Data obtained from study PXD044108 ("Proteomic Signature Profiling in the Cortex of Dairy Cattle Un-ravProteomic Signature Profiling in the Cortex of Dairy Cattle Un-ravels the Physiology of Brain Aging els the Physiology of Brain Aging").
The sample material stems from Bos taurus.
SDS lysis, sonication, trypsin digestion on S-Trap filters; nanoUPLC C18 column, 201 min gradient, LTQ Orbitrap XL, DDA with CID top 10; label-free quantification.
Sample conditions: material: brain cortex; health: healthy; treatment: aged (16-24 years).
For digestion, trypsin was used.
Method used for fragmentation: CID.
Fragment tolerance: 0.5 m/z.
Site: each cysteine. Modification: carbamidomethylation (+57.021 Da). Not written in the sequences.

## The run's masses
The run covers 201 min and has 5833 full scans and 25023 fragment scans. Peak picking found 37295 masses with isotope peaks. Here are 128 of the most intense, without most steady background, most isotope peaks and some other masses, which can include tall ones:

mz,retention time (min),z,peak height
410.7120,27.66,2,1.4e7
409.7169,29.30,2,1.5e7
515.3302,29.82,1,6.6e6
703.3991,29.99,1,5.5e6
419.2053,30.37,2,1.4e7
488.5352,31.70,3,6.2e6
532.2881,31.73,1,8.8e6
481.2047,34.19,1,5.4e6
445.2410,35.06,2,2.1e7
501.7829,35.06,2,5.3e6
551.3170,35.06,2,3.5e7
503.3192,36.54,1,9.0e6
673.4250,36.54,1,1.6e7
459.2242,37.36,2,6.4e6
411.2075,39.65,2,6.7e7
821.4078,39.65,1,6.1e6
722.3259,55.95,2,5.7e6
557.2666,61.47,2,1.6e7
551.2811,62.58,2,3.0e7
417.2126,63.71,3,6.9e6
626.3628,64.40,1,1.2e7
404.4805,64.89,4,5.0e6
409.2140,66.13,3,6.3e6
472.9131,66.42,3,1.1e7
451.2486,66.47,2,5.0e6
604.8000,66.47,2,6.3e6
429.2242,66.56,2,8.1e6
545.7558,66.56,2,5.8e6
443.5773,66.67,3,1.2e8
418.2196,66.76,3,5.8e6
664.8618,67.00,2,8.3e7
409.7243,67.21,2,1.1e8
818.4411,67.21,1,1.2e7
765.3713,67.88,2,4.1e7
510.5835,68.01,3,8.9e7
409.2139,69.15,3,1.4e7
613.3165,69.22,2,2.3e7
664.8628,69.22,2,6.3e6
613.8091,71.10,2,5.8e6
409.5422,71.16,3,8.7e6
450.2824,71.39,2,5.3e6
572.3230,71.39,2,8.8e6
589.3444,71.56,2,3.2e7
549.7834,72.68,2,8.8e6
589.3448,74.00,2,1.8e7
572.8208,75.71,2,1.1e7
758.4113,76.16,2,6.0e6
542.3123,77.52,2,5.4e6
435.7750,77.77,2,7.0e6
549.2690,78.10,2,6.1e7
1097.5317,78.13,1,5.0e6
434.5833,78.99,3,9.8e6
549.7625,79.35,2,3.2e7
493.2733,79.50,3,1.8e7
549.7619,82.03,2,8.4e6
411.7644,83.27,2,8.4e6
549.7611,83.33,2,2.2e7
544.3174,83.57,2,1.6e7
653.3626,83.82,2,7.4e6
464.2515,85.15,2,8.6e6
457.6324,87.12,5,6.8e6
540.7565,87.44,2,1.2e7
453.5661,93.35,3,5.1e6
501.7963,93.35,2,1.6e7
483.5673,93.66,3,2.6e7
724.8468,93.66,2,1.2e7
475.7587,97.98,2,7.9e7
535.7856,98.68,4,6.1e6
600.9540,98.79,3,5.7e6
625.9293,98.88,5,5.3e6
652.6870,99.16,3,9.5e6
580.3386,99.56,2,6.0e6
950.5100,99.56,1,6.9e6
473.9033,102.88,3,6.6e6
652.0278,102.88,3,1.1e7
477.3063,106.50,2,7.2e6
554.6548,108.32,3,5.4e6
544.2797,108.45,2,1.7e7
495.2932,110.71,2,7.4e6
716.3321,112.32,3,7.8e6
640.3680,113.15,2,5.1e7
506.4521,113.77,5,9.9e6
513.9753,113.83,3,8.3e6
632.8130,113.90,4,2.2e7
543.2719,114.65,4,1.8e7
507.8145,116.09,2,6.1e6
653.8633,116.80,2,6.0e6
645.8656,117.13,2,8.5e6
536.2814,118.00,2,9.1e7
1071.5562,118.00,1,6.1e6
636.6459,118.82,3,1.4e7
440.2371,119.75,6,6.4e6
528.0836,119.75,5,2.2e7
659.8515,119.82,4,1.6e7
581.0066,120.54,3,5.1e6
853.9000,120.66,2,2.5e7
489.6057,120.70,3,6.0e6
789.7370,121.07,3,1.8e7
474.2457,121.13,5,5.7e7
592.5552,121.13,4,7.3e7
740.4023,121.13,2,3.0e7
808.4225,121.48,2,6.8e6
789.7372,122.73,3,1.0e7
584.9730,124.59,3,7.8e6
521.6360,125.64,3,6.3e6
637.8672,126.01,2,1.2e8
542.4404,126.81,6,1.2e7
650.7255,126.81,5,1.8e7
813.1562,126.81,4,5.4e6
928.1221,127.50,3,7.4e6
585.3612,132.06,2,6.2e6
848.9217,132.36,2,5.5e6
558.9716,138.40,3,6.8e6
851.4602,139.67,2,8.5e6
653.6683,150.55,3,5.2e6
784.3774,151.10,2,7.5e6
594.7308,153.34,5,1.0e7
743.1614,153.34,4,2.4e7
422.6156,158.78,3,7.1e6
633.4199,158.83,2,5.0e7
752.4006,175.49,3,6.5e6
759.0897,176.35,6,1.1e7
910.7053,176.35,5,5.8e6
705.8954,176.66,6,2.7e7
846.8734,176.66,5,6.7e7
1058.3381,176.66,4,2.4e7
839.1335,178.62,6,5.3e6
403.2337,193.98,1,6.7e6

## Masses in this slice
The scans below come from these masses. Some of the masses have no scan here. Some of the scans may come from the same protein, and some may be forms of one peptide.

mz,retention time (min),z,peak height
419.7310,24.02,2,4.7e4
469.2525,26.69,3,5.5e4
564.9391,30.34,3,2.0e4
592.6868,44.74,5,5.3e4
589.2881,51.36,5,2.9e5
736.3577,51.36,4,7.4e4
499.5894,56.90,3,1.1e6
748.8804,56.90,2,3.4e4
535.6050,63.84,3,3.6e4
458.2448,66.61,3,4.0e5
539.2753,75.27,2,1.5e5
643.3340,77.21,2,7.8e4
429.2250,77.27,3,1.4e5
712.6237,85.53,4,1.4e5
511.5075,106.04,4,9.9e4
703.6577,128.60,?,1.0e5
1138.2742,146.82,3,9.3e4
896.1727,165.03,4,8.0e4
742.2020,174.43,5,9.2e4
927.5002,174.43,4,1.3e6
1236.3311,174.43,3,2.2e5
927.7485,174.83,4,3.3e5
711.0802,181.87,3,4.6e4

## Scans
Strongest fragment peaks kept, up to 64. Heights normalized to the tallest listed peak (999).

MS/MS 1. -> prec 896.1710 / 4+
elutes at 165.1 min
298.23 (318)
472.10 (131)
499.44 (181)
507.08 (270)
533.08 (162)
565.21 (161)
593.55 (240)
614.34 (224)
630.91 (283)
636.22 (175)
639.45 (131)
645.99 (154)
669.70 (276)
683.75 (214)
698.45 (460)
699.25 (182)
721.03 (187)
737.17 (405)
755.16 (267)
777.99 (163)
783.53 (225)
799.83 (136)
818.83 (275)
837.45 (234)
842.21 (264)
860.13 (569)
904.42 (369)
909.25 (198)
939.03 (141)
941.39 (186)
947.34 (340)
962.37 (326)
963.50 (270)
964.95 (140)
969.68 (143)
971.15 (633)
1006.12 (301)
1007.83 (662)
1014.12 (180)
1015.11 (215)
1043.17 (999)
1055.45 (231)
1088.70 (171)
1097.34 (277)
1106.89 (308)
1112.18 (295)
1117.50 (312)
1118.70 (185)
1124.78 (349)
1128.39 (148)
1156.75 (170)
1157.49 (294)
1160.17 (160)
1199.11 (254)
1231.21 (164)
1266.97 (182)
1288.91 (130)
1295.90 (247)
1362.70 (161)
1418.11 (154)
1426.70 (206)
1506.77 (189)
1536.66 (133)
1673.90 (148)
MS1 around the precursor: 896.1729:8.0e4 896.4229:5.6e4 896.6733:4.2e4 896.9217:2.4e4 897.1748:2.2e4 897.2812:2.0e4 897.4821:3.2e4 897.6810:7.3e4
Candidate: EYYSEADASHCIQQILEAVLHCHQMGVVHR at M+1 (confidence 45%) or EYYSEADASHCIQ[+0.9840]QILEAVLHCHQMGVVHR (confidence 15%) or EYYSEADASHCIQQILEAVLHCHQ[+0.9840]MGVVHR (confidence 10%) or EYYSEADASHCIQQ[+0.9840]ILEAVLHCHQMGVVHR (confidence 10%) or something unlisted (confidence 20%)
Interpreted peaks (top candidate):
698.45 → y(6)
630.91 → y(10)^2
737.17 → y(12)^2
1014.12 → y(17)^2
1426.70 → b(12)
777.99 → b(13)^2
842.21 → b(14)^2
1055.45 → b(18)^2
1536.66 → b(13)-18 or b(26)^2

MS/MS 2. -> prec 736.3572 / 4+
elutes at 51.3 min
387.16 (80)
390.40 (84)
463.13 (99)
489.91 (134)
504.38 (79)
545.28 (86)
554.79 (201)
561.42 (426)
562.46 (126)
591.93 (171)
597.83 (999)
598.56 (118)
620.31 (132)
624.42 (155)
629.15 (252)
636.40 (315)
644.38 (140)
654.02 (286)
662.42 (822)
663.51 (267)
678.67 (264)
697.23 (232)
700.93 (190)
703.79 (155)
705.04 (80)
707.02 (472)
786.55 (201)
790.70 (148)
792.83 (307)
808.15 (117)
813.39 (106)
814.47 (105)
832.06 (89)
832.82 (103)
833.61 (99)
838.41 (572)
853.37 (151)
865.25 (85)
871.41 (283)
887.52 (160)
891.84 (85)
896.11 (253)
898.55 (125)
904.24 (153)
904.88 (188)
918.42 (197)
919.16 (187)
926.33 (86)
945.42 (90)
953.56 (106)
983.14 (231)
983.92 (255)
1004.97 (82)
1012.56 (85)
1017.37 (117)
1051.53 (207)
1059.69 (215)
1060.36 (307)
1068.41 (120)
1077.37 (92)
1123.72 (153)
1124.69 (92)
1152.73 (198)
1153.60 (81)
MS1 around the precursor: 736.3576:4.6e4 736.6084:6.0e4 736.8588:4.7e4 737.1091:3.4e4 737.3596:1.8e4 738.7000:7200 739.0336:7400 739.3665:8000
Candidate: TMVVHEKPDDLGRGGNEESTKTGNAGSR (confidence 99%)
Interpreted peaks:
390.40 → y(4)
504.38 → y(5)
561.42 → y(6)
662.42 → y(7)
790.70 → y(8)
896.11 → y(18)^2
597.83 → y(18)^3
953.56 → y(19)^2
636.40 → y(19)^3
1059.69 → y(21)^2
707.02 → y(21)^3
1123.72 → y(22)^2
792.83 → y(23)^3
838.41 → y(24)^3
1152.73 → b(10)
983.14 → b(18)^2
1077.37 → b(20)^2
644.38 → y(7)-18
562.46 → y(6)+i
663.51 → y(7)+i
1153.60 → b(10)+i

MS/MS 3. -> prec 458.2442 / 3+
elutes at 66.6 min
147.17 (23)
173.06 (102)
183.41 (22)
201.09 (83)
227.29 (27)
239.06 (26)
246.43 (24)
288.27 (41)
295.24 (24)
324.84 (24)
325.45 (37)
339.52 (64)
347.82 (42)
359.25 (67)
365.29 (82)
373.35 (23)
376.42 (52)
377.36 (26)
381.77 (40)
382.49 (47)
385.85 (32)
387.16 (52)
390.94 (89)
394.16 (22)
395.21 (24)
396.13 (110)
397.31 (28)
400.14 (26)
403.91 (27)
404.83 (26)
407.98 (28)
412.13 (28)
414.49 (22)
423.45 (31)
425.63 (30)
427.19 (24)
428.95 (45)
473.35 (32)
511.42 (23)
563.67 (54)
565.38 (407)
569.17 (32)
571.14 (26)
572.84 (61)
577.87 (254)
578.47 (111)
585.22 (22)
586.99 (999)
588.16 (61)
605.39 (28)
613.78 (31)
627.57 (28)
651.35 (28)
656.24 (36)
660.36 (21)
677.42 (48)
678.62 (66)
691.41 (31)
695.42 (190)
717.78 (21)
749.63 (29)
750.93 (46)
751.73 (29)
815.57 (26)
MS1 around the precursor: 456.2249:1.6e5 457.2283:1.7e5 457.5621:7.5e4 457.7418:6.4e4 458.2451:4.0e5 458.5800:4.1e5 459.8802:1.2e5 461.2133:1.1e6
Candidate: TVTHANALTVMSK (confidence 80%) or something unlisted (confidence 20%)
Interpreted peaks:
147.17 → y(1)
365.29 → y(3)
565.38 → y(5)
586.99 → y(11)^2
201.09 → b(2)
695.42 → b(7)
577.87 → y(11)-18^2
173.06 → a(2)
396.13 → b(8)-18^2 or b(8)-17^2

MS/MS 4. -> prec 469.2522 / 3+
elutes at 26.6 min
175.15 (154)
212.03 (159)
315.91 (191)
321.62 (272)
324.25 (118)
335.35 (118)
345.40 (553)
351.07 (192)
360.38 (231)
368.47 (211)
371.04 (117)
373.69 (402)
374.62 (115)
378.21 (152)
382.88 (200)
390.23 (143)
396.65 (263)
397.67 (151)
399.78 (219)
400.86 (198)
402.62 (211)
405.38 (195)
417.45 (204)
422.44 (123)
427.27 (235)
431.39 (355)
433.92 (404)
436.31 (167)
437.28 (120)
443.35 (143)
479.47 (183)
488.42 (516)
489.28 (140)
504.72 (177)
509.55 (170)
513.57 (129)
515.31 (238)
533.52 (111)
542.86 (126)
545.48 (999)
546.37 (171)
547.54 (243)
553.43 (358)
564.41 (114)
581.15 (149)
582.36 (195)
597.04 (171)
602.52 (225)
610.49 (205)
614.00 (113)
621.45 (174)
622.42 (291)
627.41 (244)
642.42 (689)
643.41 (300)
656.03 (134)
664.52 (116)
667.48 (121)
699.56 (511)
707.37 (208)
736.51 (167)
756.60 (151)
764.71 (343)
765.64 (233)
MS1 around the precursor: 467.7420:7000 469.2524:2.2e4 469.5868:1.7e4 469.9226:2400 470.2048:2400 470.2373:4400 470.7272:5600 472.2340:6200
Candidate: GRKGPGPGGPGGAGGAR (confidence 99%)
Interpreted peaks:
175.15 → y(1)
360.38 → y(4)
431.39 → y(5)
488.42 → y(6)
545.48 → y(7)
642.42 → y(8)
699.56 → y(9)
756.60 → y(10)
427.27 → y(11)^2
504.72 → y(13)^2
597.04 → y(15)^2
553.43 → b(6)
764.71 → b(9)
382.88 → b(9)^2
581.15 → b(15)^2
345.40 → b(8)-18^2
489.28 → y(6)+i
546.37 → y(7)+i
643.41 → y(8)+i

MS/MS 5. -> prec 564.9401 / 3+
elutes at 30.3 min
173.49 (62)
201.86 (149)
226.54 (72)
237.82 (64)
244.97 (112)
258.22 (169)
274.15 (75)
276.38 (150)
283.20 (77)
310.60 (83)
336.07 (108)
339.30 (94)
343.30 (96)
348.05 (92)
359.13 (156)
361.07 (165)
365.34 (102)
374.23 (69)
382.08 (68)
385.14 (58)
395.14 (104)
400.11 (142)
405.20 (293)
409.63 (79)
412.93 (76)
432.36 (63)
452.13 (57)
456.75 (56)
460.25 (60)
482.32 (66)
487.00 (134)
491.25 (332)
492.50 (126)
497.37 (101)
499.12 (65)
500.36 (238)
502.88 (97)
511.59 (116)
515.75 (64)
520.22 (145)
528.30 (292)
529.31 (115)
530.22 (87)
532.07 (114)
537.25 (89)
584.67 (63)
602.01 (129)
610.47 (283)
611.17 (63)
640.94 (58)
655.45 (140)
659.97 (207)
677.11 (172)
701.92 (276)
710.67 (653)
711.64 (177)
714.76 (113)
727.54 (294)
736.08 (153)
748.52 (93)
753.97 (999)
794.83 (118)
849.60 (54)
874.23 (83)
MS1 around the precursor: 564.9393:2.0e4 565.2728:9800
Candidate: DASTVQSQKAEGTGDAK (confidence 99%)
Interpreted peaks:
491.25 → y(5)
677.11 → y(7)
610.47 → y(12)^2
659.97 → y(13)^2
710.67 → y(14)^2
753.97 → y(15)^2
274.15 → b(3)
502.88 → y(10)^2 or y(15)^3
602.01 → b(6) or b(12)^2

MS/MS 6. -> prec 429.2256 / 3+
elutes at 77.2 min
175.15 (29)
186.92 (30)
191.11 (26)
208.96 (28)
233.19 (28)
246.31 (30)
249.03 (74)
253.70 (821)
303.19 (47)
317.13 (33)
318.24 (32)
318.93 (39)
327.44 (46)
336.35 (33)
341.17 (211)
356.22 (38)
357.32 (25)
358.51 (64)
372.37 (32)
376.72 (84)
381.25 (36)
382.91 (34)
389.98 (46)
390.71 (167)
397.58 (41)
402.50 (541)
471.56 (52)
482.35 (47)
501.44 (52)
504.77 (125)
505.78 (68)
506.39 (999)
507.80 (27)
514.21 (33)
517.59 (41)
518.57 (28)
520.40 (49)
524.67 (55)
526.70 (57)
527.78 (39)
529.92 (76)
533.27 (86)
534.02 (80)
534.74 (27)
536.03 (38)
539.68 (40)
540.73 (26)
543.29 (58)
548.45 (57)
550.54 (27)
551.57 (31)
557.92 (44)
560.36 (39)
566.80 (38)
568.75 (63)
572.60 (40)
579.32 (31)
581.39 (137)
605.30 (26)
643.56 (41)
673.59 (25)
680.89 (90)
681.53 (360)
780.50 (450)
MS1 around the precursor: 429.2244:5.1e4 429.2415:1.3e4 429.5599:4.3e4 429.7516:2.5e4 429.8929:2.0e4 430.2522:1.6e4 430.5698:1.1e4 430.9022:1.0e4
Candidate: KYYPEVPYAR (confidence 95%)
Interpreted peaks:
175.15 → y(1)
246.31 → y(2)
506.39 → y(4)
253.70 → y(4)^2
681.53 → b(5)
341.17 → b(5)^2
780.50 → b(6)
390.71 → b(6)^2

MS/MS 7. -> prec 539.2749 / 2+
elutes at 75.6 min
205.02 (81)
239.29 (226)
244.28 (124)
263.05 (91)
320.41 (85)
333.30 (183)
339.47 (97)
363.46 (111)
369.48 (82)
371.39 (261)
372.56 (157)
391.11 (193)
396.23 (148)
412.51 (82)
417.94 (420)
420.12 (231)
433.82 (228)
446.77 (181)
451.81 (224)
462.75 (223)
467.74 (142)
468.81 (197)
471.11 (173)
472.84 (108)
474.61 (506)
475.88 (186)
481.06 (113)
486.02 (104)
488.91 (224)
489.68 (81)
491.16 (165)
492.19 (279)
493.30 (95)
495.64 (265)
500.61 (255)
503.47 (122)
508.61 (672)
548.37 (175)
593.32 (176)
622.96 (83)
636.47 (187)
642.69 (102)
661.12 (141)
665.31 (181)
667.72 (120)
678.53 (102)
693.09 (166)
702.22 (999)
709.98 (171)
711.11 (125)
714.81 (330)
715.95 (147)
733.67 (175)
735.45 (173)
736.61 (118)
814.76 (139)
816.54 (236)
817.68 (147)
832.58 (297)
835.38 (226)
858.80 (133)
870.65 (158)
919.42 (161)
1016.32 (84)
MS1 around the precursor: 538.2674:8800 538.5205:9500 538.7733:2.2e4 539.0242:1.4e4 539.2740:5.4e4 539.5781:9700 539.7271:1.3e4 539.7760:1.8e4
Candidate: none found

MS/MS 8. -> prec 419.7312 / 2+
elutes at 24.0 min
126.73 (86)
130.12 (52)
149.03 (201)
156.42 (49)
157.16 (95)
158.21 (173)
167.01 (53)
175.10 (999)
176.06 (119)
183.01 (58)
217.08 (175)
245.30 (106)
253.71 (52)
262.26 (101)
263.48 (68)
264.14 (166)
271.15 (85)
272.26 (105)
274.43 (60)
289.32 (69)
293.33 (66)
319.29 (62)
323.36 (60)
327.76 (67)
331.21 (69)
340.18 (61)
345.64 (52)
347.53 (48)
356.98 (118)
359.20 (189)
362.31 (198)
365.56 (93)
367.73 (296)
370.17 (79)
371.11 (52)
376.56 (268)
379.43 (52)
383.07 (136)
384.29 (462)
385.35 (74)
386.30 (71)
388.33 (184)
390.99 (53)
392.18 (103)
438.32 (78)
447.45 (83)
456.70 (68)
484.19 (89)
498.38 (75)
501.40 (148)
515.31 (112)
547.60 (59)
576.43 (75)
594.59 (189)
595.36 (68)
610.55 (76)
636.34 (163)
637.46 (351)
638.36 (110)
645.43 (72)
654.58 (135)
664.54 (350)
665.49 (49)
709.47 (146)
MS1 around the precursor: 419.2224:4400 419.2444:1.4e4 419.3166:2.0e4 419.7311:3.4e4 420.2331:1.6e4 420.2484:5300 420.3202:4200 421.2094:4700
Candidate: KDHVPSR (confidence 50%) or something unlisted (confidence 50%)
Interpreted peaks:
175.10 → y(1)
262.26 → y(2)
359.20 → y(3)
664.54 → b(6)
157.16 → y(1)-18
665.49 → b(6)+i

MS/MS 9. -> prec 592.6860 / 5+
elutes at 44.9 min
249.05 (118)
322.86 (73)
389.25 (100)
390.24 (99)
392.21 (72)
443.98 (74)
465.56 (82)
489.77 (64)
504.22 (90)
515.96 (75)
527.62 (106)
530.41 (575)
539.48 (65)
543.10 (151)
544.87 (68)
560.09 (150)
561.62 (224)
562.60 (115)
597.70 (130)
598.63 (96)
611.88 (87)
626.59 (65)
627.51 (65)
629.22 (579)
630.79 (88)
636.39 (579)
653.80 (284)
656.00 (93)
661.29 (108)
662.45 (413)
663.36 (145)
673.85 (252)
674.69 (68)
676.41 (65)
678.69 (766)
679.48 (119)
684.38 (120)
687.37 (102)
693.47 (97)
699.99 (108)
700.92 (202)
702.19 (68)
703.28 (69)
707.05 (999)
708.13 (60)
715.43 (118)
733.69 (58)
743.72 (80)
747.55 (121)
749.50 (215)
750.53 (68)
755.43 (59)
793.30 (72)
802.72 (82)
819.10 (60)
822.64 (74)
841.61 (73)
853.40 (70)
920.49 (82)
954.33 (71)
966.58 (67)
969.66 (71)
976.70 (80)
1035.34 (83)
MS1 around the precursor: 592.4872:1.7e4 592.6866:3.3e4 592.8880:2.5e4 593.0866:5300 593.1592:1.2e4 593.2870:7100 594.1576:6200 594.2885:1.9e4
Candidate: TM[+15.9949]VVHEKPDDLGRGGNEESTKTGNAGSR at M+1 (confidence 45%) or TM[+15.9949]VVHEKPDDLGRGGN[+0.9840]EESTKTGNAGSR (confidence 30%) or something unlisted (confidence 25%)
Interpreted peaks (top candidate):
504.22 → y(5)
561.62 → y(6)
662.45 → y(7)
636.39 → y(19)^3
707.05 → y(21)^3
249.05 → b(2)
841.61 → b(7)
527.62 → b(9)^2
920.49 → b(8)-18
663.36 → y(7)+i

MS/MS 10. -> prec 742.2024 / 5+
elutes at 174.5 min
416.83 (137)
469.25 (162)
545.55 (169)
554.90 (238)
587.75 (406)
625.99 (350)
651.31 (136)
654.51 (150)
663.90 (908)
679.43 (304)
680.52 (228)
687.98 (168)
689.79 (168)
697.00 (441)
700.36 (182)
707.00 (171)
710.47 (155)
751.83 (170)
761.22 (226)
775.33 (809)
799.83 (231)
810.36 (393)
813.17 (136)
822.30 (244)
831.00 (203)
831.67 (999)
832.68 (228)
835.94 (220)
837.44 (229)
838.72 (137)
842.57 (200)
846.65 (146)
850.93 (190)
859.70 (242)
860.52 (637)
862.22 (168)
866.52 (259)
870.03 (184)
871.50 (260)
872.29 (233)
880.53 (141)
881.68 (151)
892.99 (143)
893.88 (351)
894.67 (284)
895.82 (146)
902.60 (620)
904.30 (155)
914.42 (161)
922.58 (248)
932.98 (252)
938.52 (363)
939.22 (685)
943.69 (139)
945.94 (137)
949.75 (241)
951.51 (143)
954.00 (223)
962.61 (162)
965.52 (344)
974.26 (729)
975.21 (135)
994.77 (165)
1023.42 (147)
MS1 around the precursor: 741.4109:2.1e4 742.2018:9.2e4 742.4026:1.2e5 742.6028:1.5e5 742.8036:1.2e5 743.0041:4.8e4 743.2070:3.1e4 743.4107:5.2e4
Candidate: HVGDLGNVTADKNGVAIVDIVDPLISLSGEYSIIGR (confidence 90%)
Interpreted peaks:
837.44 → y(7)
974.26 → y(18)^2
689.79 → b(14)^2
831.67 → b(17)^2
587.75 → b(18)^3
938.52 → b(19)^2
663.90 → b(20)^3
697.00 → b(21)^3
775.33 → b(16)^2 or b(8)-17

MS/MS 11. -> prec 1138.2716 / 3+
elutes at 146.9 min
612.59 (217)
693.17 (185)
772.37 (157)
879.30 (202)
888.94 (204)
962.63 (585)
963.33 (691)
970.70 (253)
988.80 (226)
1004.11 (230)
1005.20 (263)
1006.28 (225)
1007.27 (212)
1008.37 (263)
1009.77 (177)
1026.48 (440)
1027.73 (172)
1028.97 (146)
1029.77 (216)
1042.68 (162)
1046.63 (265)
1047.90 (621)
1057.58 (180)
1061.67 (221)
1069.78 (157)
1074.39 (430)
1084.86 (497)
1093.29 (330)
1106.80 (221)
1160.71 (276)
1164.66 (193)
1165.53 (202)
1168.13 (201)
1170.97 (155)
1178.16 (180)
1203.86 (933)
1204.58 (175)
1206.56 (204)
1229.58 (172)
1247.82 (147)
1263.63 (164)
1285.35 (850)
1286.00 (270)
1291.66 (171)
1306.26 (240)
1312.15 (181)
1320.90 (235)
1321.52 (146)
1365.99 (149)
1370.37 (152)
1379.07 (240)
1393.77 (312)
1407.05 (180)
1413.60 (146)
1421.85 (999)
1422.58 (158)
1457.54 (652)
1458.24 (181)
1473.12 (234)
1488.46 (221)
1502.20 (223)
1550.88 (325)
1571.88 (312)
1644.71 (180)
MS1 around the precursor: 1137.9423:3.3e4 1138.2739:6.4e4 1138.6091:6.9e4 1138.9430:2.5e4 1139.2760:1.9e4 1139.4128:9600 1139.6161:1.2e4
Candidate: LAGAWASDAYSPQGLRPVVSTEAPPIIFATPTK at M+1 (confidence 40%) or something unlisted (confidence 60%)
Interpreted peaks:
1084.86 → y(10)
1473.12 → y(14)
1571.88 → y(15)
962.63 → y(18)^2
1047.90 → y(20)^2
1203.86 → y(23)^2
1285.35 → y(24)^2
1320.90 → y(25)^2
1421.85 → y(27)^2
1457.54 → y(28)^2
772.37 → b(8)
1644.71 → b(16)
1164.66 → b(23)^2
1005.20 → b(20)-18^2
1365.99 → b(27)-18^2
970.70 → b(19)^2 or y(9)-17

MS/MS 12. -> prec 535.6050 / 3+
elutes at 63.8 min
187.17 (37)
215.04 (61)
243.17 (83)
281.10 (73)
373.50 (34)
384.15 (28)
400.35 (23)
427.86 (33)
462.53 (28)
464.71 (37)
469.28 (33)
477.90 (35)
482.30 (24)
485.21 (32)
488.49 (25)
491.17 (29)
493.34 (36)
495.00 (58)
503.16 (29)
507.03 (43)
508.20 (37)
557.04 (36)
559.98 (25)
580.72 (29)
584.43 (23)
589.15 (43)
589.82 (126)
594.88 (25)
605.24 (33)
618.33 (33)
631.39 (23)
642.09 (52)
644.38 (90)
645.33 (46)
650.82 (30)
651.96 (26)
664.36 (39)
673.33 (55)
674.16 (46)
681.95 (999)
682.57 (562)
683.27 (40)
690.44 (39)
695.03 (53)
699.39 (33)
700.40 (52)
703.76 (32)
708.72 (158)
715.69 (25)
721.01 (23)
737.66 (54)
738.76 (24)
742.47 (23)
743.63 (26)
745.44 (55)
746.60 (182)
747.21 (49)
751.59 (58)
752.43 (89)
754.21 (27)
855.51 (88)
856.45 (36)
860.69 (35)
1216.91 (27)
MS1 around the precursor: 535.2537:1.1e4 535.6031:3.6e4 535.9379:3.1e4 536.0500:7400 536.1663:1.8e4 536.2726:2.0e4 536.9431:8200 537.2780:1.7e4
Candidate: LEGQMGEDGNSIKVK (confidence 99%)
Interpreted peaks:
681.95 → y(13)^2
746.60 → y(14)^2
243.17 → b(2)
644.38 → y(12)-18^2

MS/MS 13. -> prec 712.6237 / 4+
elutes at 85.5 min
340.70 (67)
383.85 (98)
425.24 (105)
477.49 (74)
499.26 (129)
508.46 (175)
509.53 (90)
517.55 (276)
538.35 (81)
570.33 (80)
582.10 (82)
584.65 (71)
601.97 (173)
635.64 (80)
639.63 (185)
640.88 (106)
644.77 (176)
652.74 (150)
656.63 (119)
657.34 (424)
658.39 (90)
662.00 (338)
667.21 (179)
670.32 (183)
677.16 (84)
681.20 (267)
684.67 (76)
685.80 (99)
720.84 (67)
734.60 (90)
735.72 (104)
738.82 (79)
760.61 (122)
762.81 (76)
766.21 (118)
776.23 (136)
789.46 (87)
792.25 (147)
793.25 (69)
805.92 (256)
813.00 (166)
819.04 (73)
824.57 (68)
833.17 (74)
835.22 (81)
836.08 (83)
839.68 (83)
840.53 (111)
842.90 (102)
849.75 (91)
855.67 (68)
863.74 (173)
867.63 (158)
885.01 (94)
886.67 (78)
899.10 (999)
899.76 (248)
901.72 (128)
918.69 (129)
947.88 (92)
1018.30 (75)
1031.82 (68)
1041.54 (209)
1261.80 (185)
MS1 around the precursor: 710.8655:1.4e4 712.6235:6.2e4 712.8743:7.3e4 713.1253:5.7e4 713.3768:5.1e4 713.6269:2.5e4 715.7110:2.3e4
Candidate: ADPALLNN[+0.9840]HSNLKPAPAAPSTPDAAPAPK (confidence 25%) or ADPALLN[+0.9840]NHSNLKPAPAAPSTPDAAPAPK (confidence 25%) or ADPALLNNHSN[+0.9840]LKPAPAAPSTPDAAPAPK (confidence 20%) or something unlisted (confidence 30%)
Interpreted peaks (top candidate):
766.21 → y(8)
383.85 → y(8)^2
867.63 → y(9)
855.67 → y(26)^3
1261.80 → b(12)
863.74 → b(17)^2
899.10 → b(18)^2
947.88 → b(19)^2
1041.54 → b(21)^2
813.00 → b(25)^3
720.84 → y(16)-18^2
819.04 → b(16)-18^2

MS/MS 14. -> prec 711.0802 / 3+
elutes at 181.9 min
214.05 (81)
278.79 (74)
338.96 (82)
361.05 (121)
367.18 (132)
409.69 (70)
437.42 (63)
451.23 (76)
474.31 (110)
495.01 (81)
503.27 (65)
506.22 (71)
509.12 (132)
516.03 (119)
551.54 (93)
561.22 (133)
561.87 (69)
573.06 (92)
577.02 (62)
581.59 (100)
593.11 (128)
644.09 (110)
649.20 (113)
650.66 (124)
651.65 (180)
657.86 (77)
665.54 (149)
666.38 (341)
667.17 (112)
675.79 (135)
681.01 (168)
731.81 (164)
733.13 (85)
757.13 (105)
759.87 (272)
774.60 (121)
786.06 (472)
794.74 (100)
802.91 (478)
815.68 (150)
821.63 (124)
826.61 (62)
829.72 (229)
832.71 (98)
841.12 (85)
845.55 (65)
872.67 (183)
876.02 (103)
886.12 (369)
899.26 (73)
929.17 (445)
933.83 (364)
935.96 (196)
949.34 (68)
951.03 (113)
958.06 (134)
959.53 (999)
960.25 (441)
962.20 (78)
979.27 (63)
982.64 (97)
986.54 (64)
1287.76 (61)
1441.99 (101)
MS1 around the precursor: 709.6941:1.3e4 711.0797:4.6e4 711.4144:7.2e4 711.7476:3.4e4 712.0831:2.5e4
Candidate: NVFISPLSISSALAMVLLGAK (confidence 90%)
Interpreted peaks:
731.81 → y(7)
802.91 → y(8)
681.01 → y(14)^2
786.06 → y(16)^2
829.72 → y(17)^2
886.12 → y(18)^2
959.53 → y(19)^2
665.54 → b(13)^2
872.67 → b(17)^2
929.17 → b(18)^2
951.03 → y(19)-18^2

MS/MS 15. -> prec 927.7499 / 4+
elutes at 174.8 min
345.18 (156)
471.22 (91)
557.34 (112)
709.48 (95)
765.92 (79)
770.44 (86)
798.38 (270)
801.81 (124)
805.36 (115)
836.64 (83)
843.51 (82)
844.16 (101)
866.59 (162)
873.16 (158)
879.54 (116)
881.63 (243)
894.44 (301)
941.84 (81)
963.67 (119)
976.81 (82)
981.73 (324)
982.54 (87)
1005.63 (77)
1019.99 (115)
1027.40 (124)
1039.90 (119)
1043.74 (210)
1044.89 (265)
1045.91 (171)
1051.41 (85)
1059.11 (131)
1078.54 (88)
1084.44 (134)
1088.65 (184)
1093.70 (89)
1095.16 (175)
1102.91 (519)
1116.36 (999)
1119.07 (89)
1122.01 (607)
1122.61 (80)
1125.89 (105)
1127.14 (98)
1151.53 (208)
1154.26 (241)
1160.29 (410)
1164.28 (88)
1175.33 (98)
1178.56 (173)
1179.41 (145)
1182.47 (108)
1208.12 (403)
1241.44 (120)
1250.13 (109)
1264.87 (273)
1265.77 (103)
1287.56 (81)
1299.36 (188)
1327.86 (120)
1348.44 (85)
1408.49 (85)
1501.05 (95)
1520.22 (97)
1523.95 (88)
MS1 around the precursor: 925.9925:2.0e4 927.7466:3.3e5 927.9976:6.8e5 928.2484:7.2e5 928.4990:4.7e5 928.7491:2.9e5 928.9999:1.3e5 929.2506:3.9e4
Candidate: HVGDLGNVTADKN[+0.9840]GVAIVDIVDPLISLSGEYSIIGR (confidence 50%) or something unlisted (confidence 50%)
Interpreted peaks:
345.18 → y(3)
894.44 → y(8)
981.73 → y(9)
1408.49 → y(27)^2
881.63 → b(18)^2
1044.89 → b(21)^2
1102.91 → b(22)^2
1151.53 → b(23)^2
1208.12 → b(24)^2
1501.05 → b(30)^2
1084.44 → b(32)^3
1122.01 → b(33)^3
1093.70 → b(22)-18^2
982.54 → y(9)+i

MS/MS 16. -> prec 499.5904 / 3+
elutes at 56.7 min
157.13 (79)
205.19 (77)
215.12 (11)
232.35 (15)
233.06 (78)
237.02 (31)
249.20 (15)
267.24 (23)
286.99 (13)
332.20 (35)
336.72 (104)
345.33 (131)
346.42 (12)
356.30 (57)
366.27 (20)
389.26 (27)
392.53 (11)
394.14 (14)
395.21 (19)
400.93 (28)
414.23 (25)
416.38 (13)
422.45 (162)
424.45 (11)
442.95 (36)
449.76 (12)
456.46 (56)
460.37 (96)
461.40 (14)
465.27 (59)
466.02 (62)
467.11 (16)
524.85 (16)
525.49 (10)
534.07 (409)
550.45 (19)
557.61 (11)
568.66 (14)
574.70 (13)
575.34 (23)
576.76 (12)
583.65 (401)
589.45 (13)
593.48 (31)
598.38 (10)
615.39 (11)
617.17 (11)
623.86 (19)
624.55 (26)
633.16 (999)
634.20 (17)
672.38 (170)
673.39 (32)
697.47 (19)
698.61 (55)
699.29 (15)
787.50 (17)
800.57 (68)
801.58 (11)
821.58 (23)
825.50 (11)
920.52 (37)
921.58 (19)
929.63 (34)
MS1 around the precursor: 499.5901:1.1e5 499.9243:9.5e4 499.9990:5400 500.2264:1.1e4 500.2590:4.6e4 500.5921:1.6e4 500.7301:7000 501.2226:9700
Candidate: TMVVHEKPDDLGR (confidence 99%)
Interpreted peaks:
345.33 → y(3)
460.37 → y(4)
575.34 → y(5)
672.38 → y(6)
336.72 → y(6)^2
800.57 → y(7)
400.93 → y(7)^2
929.63 → y(8)
465.27 → y(8)^2
534.07 → y(9)^2
583.65 → y(10)^2
633.16 → y(11)^2
422.45 → y(11)^3
698.61 → y(12)^2
233.06 → b(2)
332.20 → b(3)
157.13 → y(1)-18
456.46 → y(8)-18^2
205.19 → a(2)
461.40 → y(4)+i
673.39 → y(6)+i
801.58 → y(7)+i

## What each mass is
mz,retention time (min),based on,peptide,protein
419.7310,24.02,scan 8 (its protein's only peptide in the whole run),KDHVPSR (only a guess),"HPS4, if the peptide is right (rests on one peptide)"
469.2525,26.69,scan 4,GRKGPGPGGPGGAGGAR,NRGN
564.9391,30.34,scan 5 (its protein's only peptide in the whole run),DASTVQSQKAEGTGDAK,HMGN4 (rests on one peptide)
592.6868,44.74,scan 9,TM[+15.9949]VVHEKPDDLGRGGNEESTKTGNAGSR at M+1 (only a guess),"SOD1, if the peptide is right"
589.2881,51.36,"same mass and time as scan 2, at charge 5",TMVVHEKPDDLGRGGNEESTKTGNAGSR,SOD1
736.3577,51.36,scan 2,TMVVHEKPDDLGRGGNEESTKTGNAGSR,SOD1
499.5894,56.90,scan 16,TMVVHEKPDDLGR,SOD1
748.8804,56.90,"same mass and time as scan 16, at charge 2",TMVVHEKPDDLGR,SOD1
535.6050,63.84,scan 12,LEGQMGEDGNSIKVK,NCAM1
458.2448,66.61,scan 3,TVTHANALTVMSK (uncertain),"SLC4A1, if the peptide is right"
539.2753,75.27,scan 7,unknown,-
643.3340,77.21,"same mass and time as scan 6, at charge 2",KYYPEVPYAR,SLC4A1
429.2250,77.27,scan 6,KYYPEVPYAR,SLC4A1
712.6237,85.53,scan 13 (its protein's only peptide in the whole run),ADPALLNN[+0.9840]HSNLKPAPAAPSTPDAAPAPK (only a guess),"CEND1, if the peptide is right (rests on one peptide)"
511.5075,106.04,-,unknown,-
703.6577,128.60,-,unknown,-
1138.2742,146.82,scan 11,LAGAWASDAYSPQGLRPVVSTEAPPIIFATPTK at M+1 (only a guess),"COX7A2L, if the peptide is right"
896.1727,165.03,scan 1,EYYSEADASHCIQQILEAVLHCHQMGVVHR at M+1 (only a guess),"CAMK2A, if the peptide is right"
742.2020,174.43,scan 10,HVGDLGNVTADKNGVAIVDIVDPLISLSGEYSIIGR,SOD1
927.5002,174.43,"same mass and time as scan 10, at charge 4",HVGDLGNVTADKNGVAIVDIVDPLISLSGEYSIIGR,SOD1
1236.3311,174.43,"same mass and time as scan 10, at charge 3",HVGDLGNVTADKNGVAIVDIVDPLISLSGEYSIIGR,SOD1
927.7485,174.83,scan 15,HVGDLGNVTADKN[+0.9840]GVAIVDIVDPLISLSGEYSIIGR (only a guess),"SOD1, if the peptide is right"
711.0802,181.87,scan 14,NVFISPLSISSALAMVLLGAK,SERPINB6

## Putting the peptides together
- Scans 2, 10 and 16: 3 peptides of Superoxide dismutase [Cu-Zn] (SOD1, P00442). These scans cover residues 79-142 of its 152 residues. Scans 9 and 15 may belong here too.